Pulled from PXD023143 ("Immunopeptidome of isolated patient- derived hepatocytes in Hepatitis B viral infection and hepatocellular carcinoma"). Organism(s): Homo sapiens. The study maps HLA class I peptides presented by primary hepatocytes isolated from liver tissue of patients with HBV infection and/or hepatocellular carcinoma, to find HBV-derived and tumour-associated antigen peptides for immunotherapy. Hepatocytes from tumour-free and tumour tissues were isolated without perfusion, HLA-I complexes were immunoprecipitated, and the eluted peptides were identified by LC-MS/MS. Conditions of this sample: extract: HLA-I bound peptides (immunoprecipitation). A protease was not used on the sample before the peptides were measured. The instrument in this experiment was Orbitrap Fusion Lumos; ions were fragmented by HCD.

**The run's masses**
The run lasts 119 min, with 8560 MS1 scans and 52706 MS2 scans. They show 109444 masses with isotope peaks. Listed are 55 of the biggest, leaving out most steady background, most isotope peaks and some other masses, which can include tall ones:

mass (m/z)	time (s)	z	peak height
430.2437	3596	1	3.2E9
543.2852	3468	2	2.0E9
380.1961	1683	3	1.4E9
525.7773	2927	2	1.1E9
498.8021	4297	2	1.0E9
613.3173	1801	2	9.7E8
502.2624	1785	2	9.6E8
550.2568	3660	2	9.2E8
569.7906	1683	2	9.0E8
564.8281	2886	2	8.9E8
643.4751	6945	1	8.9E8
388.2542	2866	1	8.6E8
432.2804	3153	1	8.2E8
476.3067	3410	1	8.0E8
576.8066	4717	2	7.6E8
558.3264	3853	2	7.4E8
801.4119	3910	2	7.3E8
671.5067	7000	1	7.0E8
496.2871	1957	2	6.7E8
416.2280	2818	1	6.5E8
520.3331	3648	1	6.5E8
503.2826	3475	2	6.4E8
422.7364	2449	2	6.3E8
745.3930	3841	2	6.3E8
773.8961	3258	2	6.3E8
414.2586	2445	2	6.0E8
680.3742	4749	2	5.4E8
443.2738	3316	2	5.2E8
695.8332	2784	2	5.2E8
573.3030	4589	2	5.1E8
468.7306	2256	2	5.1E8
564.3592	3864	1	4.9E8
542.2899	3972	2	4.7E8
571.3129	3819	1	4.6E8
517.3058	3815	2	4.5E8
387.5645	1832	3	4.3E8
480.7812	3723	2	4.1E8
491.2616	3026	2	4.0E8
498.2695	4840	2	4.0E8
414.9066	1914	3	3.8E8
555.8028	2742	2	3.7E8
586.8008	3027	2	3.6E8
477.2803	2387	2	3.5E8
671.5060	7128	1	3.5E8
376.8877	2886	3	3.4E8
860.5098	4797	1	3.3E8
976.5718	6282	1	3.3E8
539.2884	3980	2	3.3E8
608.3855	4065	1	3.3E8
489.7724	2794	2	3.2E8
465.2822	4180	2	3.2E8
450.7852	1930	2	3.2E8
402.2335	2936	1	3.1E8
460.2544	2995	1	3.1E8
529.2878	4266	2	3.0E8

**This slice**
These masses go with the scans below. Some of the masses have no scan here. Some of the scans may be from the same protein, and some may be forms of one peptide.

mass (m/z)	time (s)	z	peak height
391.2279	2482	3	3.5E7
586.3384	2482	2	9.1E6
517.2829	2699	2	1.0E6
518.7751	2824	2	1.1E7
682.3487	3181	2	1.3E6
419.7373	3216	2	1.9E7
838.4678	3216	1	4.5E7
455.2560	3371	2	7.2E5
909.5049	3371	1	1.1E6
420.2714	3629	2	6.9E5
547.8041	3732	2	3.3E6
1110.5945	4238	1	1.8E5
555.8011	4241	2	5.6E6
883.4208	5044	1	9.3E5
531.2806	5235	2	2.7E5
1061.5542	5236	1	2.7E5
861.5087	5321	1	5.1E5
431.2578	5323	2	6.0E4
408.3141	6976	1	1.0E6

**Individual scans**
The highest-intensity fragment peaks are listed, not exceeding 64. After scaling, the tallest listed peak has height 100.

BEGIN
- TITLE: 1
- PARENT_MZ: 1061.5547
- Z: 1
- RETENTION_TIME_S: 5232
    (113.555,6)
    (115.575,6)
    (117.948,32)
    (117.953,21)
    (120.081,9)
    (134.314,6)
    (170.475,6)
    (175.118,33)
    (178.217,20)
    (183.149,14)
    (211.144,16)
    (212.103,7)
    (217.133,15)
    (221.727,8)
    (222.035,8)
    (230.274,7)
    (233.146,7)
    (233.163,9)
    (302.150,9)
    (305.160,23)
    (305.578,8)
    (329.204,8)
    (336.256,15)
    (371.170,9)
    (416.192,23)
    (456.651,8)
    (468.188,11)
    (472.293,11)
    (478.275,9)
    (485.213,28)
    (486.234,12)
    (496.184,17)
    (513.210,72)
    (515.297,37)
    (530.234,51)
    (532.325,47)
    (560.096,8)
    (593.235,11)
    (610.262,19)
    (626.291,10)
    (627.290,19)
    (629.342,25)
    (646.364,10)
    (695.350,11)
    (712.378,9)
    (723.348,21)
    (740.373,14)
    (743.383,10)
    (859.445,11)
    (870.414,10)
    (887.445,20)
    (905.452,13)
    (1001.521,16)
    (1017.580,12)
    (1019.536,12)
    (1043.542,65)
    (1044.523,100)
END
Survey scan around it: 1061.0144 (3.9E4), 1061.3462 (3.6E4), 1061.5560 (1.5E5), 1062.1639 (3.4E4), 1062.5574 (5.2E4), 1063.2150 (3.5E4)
Assignment: PFGNNPIFR
Est. probability: 99%
Peak labels: {"120.081": "F immonium", "175.118": "y1", "183.149": "internal PI-CO", "211.144": "internal PI", "212.103": "internal NP", "217.133": "a2", "302.150": "b3", "416.192": "b4", "513.210": "b5-NH3", "515.297": "y4-NH3", "530.234": "b5", "532.325": "y4", "610.262": "b6-NH3", "627.290": "b6", "629.342": "y5-NH3", "646.364": "y5", "712.378": "a7", "723.348": "b7-NH3", "740.373": "b7", "743.383": "y6-NH3", "859.445": "a8", "870.414": "b8-NH3", "887.445": "b8", "1043.542": "parent-H2O", "1044.523": "parent-NH3"}

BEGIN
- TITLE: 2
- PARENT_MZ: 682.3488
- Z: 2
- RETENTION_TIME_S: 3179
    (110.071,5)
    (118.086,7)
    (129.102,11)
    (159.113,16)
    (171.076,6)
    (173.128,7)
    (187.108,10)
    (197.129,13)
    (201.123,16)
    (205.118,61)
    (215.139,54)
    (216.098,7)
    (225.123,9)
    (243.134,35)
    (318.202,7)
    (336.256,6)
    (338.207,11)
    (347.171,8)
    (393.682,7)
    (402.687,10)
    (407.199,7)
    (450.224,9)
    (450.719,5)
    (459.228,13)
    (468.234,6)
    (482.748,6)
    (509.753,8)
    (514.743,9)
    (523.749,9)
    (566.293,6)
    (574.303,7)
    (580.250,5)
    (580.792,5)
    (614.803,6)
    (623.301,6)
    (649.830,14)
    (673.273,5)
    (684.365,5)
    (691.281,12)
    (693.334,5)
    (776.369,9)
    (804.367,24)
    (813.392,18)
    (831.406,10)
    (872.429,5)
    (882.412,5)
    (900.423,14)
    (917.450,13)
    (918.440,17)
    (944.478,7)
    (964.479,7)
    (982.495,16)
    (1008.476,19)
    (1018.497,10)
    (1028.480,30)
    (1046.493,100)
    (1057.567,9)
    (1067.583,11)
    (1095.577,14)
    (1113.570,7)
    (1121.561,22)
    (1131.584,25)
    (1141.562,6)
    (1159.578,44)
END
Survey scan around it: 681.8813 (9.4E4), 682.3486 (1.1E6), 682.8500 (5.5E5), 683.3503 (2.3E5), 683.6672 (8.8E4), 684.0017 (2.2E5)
Assignment: EIIGRDM[+15.9949]SQISV
Est. probability: 99%
Peak labels: {"118.086": "y1", "173.128": "internal IS-CO", "187.108": "y2-H2O", "201.123": "internal IS", "205.118": "y2", "215.139": "a2", "216.098": "internal SQ", "225.123": "b2-H2O", "243.134": "b2", "318.202": "y3", "338.207": "b3-H2O", "407.199": "b7-H2O++", "450.719": "b8-H2O++", "514.743": "b9-H2O++", "523.749": "b9++", "614.803": "b11-H2O++", "684.365": "b6", "813.392": "b7-H2O", "831.406": "b7", "900.423": "b8-H2O", "918.440": "b8", "944.478": "y9-CH4SO", "982.495": "b9-CH4SO", "1008.476": "y9", "1018.497": "a9", "1028.480": "b9-H2O", "1046.493": "b9", "1057.567": "y10-CH4SO", "1095.577": "b10-CH4SO", "1121.561": "y10", "1131.584": "a10", "1141.562": "b10-H2O", "1159.578": "b10"}

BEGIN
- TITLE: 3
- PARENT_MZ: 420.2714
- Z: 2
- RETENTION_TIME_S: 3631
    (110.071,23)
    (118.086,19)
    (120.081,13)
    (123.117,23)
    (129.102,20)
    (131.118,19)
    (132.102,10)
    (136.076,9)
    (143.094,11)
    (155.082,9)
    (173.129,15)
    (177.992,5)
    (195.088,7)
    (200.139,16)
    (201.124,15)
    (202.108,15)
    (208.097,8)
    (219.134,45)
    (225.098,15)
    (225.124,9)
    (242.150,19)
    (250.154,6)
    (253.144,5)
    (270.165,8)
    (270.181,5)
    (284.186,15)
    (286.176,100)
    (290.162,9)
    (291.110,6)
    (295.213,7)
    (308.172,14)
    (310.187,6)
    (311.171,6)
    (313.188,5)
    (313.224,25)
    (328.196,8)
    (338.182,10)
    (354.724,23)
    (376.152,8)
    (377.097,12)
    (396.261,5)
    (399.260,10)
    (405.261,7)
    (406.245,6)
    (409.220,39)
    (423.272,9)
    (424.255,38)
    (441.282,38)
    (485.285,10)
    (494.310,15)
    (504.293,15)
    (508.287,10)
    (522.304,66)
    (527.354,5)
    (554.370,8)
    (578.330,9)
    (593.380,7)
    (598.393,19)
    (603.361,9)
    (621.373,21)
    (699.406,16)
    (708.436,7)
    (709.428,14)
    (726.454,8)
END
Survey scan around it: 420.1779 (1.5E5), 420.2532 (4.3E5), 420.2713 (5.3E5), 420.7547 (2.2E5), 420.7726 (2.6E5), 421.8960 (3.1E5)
Assignment: IQAKIPGL
Est. probability: 75%
Other candidates: IQAKLPGI 25%
Peak labels (top candidate): {"132.102": "y1", "225.124": "b2-NH3", "242.150": "b2", "286.176": "y3", "313.188": "b3", "313.224": "internal AKI", "328.196": "internal QAK", "354.724": "b7++", "396.261": "internal KIPG", "399.260": "y4", "423.272": "b4-H2O", "424.255": "b4-NH3", "441.282": "b4", "527.354": "y5", "554.370": "b5", "598.393": "y6", "708.436": "b7", "709.428": "y7-NH3", "726.454": "y7"}

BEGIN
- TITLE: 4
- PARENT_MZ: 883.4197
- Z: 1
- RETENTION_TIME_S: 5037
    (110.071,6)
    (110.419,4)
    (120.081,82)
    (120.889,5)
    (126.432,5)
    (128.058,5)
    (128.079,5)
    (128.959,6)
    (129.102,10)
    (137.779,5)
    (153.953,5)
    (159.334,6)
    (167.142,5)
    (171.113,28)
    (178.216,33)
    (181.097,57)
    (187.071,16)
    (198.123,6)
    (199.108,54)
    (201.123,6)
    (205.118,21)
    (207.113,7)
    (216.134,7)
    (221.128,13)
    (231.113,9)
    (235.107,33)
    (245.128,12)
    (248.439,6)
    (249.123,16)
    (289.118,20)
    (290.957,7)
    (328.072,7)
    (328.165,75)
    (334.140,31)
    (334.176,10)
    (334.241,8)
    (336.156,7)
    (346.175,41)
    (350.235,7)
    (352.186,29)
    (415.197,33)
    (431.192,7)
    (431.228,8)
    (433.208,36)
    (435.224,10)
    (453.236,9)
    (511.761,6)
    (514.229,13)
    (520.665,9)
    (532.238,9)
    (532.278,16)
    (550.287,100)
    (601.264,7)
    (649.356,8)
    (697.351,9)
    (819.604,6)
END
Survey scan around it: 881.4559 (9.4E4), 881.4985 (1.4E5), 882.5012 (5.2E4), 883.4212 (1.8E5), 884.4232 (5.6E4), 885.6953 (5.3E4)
Assignment: DAFPTFSV
Est. probability: 99%
Peak labels: {"120.081": "F immonium", "187.071": "b2", "205.118": "y2", "328.165": "internal FPT-H2O", "334.140": "b3", "334.176": "y3-H2O", "336.156": "internal TFS", "346.175": "internal FPT", "352.186": "y3", "431.192": "b4", "433.208": "internal PTFS", "435.224": "y4-H2O", "453.236": "y4", "514.229": "b5-H2O", "532.238": "b5", "532.278": "y5-H2O", "550.287": "y5", "697.351": "y6"}

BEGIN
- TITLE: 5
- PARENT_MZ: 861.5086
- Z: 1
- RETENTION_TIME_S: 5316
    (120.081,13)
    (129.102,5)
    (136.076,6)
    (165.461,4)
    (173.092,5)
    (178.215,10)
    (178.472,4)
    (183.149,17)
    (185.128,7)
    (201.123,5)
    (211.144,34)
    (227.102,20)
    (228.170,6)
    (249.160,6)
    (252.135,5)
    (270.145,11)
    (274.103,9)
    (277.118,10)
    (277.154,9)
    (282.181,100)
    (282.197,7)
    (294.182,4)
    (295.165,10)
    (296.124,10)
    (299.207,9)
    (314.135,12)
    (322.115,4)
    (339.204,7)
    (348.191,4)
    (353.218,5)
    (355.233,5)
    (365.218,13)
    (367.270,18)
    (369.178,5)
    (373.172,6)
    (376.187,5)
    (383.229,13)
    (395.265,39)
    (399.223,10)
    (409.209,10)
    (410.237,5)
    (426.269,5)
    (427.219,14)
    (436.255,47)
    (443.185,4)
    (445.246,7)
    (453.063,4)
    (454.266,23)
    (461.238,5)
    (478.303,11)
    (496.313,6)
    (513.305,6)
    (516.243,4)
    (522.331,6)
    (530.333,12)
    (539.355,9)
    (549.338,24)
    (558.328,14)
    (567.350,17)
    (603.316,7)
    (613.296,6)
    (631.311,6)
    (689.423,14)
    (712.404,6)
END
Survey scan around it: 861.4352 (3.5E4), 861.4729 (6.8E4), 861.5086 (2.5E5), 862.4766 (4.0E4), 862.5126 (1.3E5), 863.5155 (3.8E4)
Assignment: TAPLALYI
Est. probability: 98%
Peak labels: {"136.076": "Y immonium", "173.092": "b2", "270.145": "b3", "277.154": "y2-H2O", "282.181": "internal APL", "295.165": "y2", "348.191": "internal ALY", "353.218": "internal APLA", "355.233": "a4", "365.218": "b4-H2O", "383.229": "b4", "395.265": "internal PLAL", "426.269": "a5", "436.255": "b5-H2O", "454.266": "b5", "539.355": "a6", "549.338": "b6-H2O", "558.328": "internal PLALY", "567.350": "b6", "689.423": "y6", "712.404": "b7-H2O"}

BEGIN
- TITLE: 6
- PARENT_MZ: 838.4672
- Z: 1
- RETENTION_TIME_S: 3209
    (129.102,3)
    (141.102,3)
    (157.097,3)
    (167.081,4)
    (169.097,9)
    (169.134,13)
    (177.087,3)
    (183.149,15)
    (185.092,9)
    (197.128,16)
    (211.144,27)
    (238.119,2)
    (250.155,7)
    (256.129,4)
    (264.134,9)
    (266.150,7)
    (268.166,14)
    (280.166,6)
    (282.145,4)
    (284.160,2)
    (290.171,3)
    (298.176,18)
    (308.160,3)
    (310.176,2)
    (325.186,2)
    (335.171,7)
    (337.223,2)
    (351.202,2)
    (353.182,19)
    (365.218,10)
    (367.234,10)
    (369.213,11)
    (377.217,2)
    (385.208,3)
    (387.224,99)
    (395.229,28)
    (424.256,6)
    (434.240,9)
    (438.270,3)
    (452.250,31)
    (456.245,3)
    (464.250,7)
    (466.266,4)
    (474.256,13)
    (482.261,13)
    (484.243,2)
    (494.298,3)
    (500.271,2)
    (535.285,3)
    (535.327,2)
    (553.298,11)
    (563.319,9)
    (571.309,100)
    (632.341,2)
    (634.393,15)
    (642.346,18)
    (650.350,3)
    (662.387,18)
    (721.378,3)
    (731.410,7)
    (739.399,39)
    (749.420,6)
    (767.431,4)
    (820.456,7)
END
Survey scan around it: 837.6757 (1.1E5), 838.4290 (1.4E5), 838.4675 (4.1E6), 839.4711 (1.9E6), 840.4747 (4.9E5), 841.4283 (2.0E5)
Assignment: VPAPSPLSA
Est. probability: 99%
Peak labels: {"141.102": "internal PA-CO", "157.097": "internal PS-CO", "167.081": "internal PS-H2O", "169.097": "internal PA", "169.134": "a2", "177.087": "y2", "183.149": "internal PL-CO", "185.092": "internal PS", "197.128": "b2", "211.144": "internal PL", "238.119": "internal APS-H2O", "256.129": "internal APS", "264.134": "internal PSP-H2O", "266.150": "internal PAP", "268.166": "b3", "280.166": "internal SPL-H2O", "282.145": "internal PSP", "290.171": "y3", "298.176": "internal SPL", "337.223": "a4", "353.182": "internal PAPS", "365.218": "b4", "369.213": "y4-H2O", "385.208": "internal SPLS", "387.224": "y4", "395.229": "internal PSPL", "424.256": "a5", "434.240": "b5-H2O", "452.250": "b5", "456.245": "y5-H2O", "474.256": "y5", "482.261": "internal PSPLS", "553.298": "y6-H2O", "563.319": "internal PAPSPL", "571.309": "y6", "634.393": "a7", "642.346": "y7", "662.387": "b7", "731.410": "b8-H2O", "739.399": "y8", "749.420": "b8", "820.456": "parent-H2O"}

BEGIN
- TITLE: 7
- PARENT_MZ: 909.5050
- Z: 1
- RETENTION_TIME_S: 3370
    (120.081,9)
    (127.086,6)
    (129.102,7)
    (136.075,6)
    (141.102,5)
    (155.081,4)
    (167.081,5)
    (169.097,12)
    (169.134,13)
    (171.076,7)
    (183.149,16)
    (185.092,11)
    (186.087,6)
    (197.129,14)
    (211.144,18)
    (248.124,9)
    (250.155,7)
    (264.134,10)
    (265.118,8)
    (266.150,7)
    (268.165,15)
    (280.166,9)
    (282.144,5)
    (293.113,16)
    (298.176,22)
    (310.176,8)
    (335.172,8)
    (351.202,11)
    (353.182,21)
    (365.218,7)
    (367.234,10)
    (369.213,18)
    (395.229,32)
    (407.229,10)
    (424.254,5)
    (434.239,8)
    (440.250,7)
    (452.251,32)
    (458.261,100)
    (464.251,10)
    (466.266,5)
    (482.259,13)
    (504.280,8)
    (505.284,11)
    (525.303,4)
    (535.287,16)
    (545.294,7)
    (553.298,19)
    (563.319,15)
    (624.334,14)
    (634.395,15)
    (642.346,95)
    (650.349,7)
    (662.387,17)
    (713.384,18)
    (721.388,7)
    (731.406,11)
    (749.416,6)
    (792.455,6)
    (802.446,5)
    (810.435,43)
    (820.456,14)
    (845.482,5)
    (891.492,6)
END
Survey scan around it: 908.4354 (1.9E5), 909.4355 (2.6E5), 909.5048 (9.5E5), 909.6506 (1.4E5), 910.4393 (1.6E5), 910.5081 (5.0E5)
Compared with scan 6, this peptide measures about 71.04 Da heavier. Shared peaks include scan 6's b2, b3, b4, b5, b7 and b8. Shifted by that mass: scan 6's y2 to 248.124 (y3 here), y4 to 458.261 (y5 here), y5 to 545.294 (y6 here), y6 to 642.346 (y7 here), y7 to 713.384 (y8 here).
Assignment: VPAPSPLSAA
Est. probability: 99%
Peak labels: {"141.102": "internal PA-CO", "167.081": "internal PS-H2O", "169.097": "internal PA", "169.134": "a2", "183.149": "internal PL-CO", "185.092": "internal PS", "197.129": "b2", "211.144": "internal PL", "248.124": "y3", "264.134": "internal PSP-H2O", "266.150": "internal PAP", "268.165": "b3", "280.166": "internal SPL-H2O", "282.144": "internal PSP", "298.176": "internal SPL", "353.182": "internal PAPS", "365.218": "b4", "369.213": "internal PLSA", "395.229": "internal PSPL", "424.254": "a5", "434.239": "b5-H2O", "440.250": "y5-H2O", "452.251": "b5", "458.261": "y5", "482.259": "internal PSPLS", "545.294": "y6", "553.298": "internal PSPLSA", "563.319": "internal PAPSPL", "624.334": "y7-H2O", "634.395": "a7", "642.346": "y7", "662.387": "b7", "713.384": "y8", "731.406": "b8-H2O", "749.416": "b8", "802.446": "b9-H2O", "810.435": "y9", "820.456": "b9", "891.492": "parent-H2O"}

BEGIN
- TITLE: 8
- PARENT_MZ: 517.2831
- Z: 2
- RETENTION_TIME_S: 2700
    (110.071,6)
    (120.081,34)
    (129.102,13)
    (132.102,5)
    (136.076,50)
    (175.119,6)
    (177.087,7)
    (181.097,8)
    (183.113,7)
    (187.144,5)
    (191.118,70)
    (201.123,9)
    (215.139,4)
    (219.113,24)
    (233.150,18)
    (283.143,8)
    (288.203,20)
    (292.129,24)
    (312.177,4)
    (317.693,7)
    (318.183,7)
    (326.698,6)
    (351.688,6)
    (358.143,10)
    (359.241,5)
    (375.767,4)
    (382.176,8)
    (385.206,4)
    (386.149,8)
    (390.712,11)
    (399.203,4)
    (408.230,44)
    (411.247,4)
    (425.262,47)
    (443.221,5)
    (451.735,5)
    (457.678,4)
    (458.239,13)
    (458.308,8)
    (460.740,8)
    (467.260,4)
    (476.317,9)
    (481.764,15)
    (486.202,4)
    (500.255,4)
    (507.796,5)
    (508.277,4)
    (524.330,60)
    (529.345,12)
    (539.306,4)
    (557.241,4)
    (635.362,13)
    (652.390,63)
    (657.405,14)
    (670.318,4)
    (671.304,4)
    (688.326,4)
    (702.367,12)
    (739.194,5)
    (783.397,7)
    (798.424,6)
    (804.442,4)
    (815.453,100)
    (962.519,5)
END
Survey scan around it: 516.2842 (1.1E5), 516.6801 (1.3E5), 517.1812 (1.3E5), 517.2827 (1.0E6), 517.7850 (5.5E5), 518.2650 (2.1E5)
Assignment: AFYQVHRI
Est. probability: 99%
Peak labels: {"110.071": "H immonium", "120.081": "F immonium", "132.102": "y1", "136.076": "Y immonium", "191.118": "a2", "219.113": "b2", "288.203": "y2", "292.129": "internal YQ", "318.183": "y5-NH3++", "326.698": "y5++", "382.176": "b3", "408.230": "y6++", "425.262": "y3", "443.221": "b7-NH3++", "451.735": "b7++", "481.764": "y7++", "508.277": "parent-H2O++", "524.330": "y4", "635.362": "y5-NH3", "652.390": "y5", "798.424": "y6-NH3", "815.453": "y6", "962.519": "y7"}

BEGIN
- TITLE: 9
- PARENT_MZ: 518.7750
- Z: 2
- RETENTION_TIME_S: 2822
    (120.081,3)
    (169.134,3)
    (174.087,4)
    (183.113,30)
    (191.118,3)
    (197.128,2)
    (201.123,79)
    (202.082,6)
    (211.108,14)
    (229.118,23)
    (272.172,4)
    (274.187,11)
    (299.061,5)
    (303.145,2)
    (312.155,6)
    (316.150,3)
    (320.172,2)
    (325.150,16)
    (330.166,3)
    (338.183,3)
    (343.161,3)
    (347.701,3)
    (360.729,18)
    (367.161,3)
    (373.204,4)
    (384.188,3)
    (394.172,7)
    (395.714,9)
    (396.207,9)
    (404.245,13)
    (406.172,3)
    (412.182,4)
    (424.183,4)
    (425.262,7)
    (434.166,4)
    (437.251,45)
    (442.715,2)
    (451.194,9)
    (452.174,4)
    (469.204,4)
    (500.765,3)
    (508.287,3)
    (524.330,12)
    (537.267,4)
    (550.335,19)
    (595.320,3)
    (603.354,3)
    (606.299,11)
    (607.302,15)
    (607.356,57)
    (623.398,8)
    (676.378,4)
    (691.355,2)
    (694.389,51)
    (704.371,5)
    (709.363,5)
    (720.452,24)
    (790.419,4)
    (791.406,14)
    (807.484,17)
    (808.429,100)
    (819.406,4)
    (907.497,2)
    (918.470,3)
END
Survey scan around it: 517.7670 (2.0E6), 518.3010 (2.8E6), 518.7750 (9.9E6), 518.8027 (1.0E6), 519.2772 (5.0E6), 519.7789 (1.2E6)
Assignment: EVNSGIYRV
Est. probability: 99%
Peak labels: {"174.087": "internal NS-CO", "201.123": "a2", "202.082": "internal NS", "211.108": "b2-H2O", "229.118": "b2", "274.187": "y2", "320.172": "internal YR", "325.150": "b3-H2O", "343.161": "b3", "347.701": "y6++", "395.714": "y7-H2O++", "396.207": "y7-NH3++", "412.182": "b4-H2O", "437.251": "y3", "469.204": "b5-H2O", "550.335": "y4", "607.356": "y5", "676.378": "y6-H2O", "694.389": "y6", "790.419": "y7-H2O", "791.406": "y7-NH3", "808.429": "y7", "907.497": "y8"}
Another precursor seems to contribute: DISPVVHRI/2 at m/z 518.30, with b3 316.150, y3 425.262, y4 524.330, y5 623.398, y6 720.452, y7 807.484

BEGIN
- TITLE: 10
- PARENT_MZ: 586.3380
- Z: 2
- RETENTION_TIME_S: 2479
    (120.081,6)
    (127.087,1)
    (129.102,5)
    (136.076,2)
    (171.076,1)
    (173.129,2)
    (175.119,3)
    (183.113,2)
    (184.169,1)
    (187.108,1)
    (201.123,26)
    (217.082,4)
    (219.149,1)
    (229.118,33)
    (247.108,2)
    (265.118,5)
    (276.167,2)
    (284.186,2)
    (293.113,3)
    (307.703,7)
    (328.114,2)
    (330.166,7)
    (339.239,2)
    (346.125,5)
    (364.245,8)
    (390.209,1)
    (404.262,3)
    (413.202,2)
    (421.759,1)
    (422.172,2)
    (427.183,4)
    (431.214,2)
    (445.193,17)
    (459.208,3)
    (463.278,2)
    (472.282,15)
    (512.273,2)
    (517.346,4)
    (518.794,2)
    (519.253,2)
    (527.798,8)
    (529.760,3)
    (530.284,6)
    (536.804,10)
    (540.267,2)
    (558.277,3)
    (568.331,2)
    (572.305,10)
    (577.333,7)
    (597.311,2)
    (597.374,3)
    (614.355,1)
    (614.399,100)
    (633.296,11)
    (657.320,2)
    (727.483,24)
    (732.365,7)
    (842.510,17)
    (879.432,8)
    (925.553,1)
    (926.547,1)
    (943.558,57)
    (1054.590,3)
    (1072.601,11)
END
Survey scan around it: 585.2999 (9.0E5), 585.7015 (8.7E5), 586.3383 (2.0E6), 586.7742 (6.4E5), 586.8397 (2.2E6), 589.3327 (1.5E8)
Assignment: VETDIPLKTR
Est. probability: 99%
Peak labels: {"175.119": "y1", "201.123": "a2", "217.082": "internal TD", "229.118": "b2", "276.167": "y2", "307.703": "y5++", "328.114": "internal ETD-H2O", "330.166": "b3", "339.239": "internal PLK", "346.125": "internal ETD", "364.245": "y6++", "404.262": "y3", "421.759": "y7++", "427.183": "b4-H2O", "445.193": "b4", "459.208": "internal ETDI", "463.278": "y8-H2O++", "472.282": "y8++", "517.346": "y4", "527.798": "y9-H2O++", "530.284": "a5", "536.804": "y9++", "540.267": "b5-H2O", "558.277": "b5", "577.333": "parent-H2O++", "597.374": "y5-NH3", "614.399": "y5", "727.483": "y6", "842.510": "y7", "925.553": "y8-H2O", "943.558": "y8", "1054.590": "y9-H2O", "1072.601": "y9"}

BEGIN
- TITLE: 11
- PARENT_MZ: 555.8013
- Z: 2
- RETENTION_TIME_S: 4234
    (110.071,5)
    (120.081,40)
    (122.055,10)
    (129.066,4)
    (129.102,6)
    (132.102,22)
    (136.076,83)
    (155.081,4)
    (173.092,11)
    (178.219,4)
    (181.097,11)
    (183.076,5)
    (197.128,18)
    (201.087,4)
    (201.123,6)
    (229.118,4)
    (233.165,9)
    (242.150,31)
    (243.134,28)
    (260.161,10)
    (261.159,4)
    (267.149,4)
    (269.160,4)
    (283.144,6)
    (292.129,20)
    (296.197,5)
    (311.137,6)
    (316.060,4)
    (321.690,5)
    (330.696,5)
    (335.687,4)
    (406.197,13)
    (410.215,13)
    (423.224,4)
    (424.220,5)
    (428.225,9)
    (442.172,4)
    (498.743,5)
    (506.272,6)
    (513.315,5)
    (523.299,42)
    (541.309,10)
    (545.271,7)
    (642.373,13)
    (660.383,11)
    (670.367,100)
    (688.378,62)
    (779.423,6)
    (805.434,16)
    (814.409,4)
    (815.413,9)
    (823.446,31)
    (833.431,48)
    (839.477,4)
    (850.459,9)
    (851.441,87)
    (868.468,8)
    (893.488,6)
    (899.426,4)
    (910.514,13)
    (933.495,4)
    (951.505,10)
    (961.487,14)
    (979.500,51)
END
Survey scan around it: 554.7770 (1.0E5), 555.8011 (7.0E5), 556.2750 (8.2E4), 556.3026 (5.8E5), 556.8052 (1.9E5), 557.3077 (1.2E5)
Assignment: EAARLFYQI
Est. probability: 99%
Peak labels: {"120.081": "F immonium", "132.102": "y1", "136.076": "Y immonium", "173.092": "a2", "183.076": "b2-H2O", "201.087": "b2", "233.165": "internal LF-CO", "242.150": "y2-H2O", "243.134": "y2-NH3", "260.161": "y2", "261.159": "internal LF", "283.144": "internal FY-CO", "292.129": "internal YQ", "311.137": "internal FY", "335.687": "b6-H2O++", "406.197": "y3-NH3", "410.215": "b4-H2O", "423.224": "y3", "424.220": "internal LFY", "428.225": "b4", "513.315": "a5", "523.299": "b5-H2O", "541.309": "b5", "660.383": "a6", "670.367": "b6-H2O", "688.378": "b6", "823.446": "a7", "833.431": "b7-H2O", "839.477": "y6", "851.441": "b7", "893.488": "y7-NH3", "910.514": "y7", "951.505": "a8", "961.487": "b8-H2O", "979.500": "b8"}

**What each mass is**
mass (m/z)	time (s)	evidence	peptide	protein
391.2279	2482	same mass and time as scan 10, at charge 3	VETDIPLKTR	NFATC3
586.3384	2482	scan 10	VETDIPLKTR	NFATC3
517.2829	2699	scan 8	AFYQVHRI	NFATC3 (or a close relative)
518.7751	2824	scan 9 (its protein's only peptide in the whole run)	EVNSGIYRV	HSPA14 (rests on one peptide)
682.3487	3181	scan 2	EIIGRDM[+15.9949]SQISV	NFATC3
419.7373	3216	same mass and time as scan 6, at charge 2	VPAPSPLSA	RTN4
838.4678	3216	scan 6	VPAPSPLSA	RTN4
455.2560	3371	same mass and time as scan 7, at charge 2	VPAPSPLSAA	RTN4
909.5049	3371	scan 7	VPAPSPLSAA	RTN4
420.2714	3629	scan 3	IQAKIPGL (I or L uncertain)	RTN4 (or a close relative)
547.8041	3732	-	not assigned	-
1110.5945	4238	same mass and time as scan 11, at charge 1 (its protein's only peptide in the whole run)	EAARLFYQI	TRIB2 (rests on one peptide)
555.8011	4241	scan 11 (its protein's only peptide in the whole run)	EAARLFYQI	TRIB2 (rests on one peptide)
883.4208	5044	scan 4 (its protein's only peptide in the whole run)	DAFPTFSV	MUC6 (rests on one peptide)
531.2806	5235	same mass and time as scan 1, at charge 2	PFGNNPIFR	DHCR24
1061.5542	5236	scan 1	PFGNNPIFR	DHCR24
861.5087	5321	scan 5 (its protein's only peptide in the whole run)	TAPLALYI	SLC4A11 (rests on one peptide)
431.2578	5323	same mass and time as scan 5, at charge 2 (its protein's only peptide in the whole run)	TAPLALYI	SLC4A11 (rests on one peptide)
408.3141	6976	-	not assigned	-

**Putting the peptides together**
- Scans 2, 8 and 10: 3 peptides of Nuclear factor of activated T-cells, cytoplasmic 3 (NFATC3, Q12968). These scans cover residues 332-341, 494-501 and 1038-1049 of its 1075 residues. 1 of the peptides could also come from a close relative.
- Scans 3, 6 and 7: 3 peptides of Reticulon-4 (RTN4, Q9NQC3). These scans cover residues 117-126 and 1180-1187 of its 1192 residues. 1 of the peptides could also come from a close relative.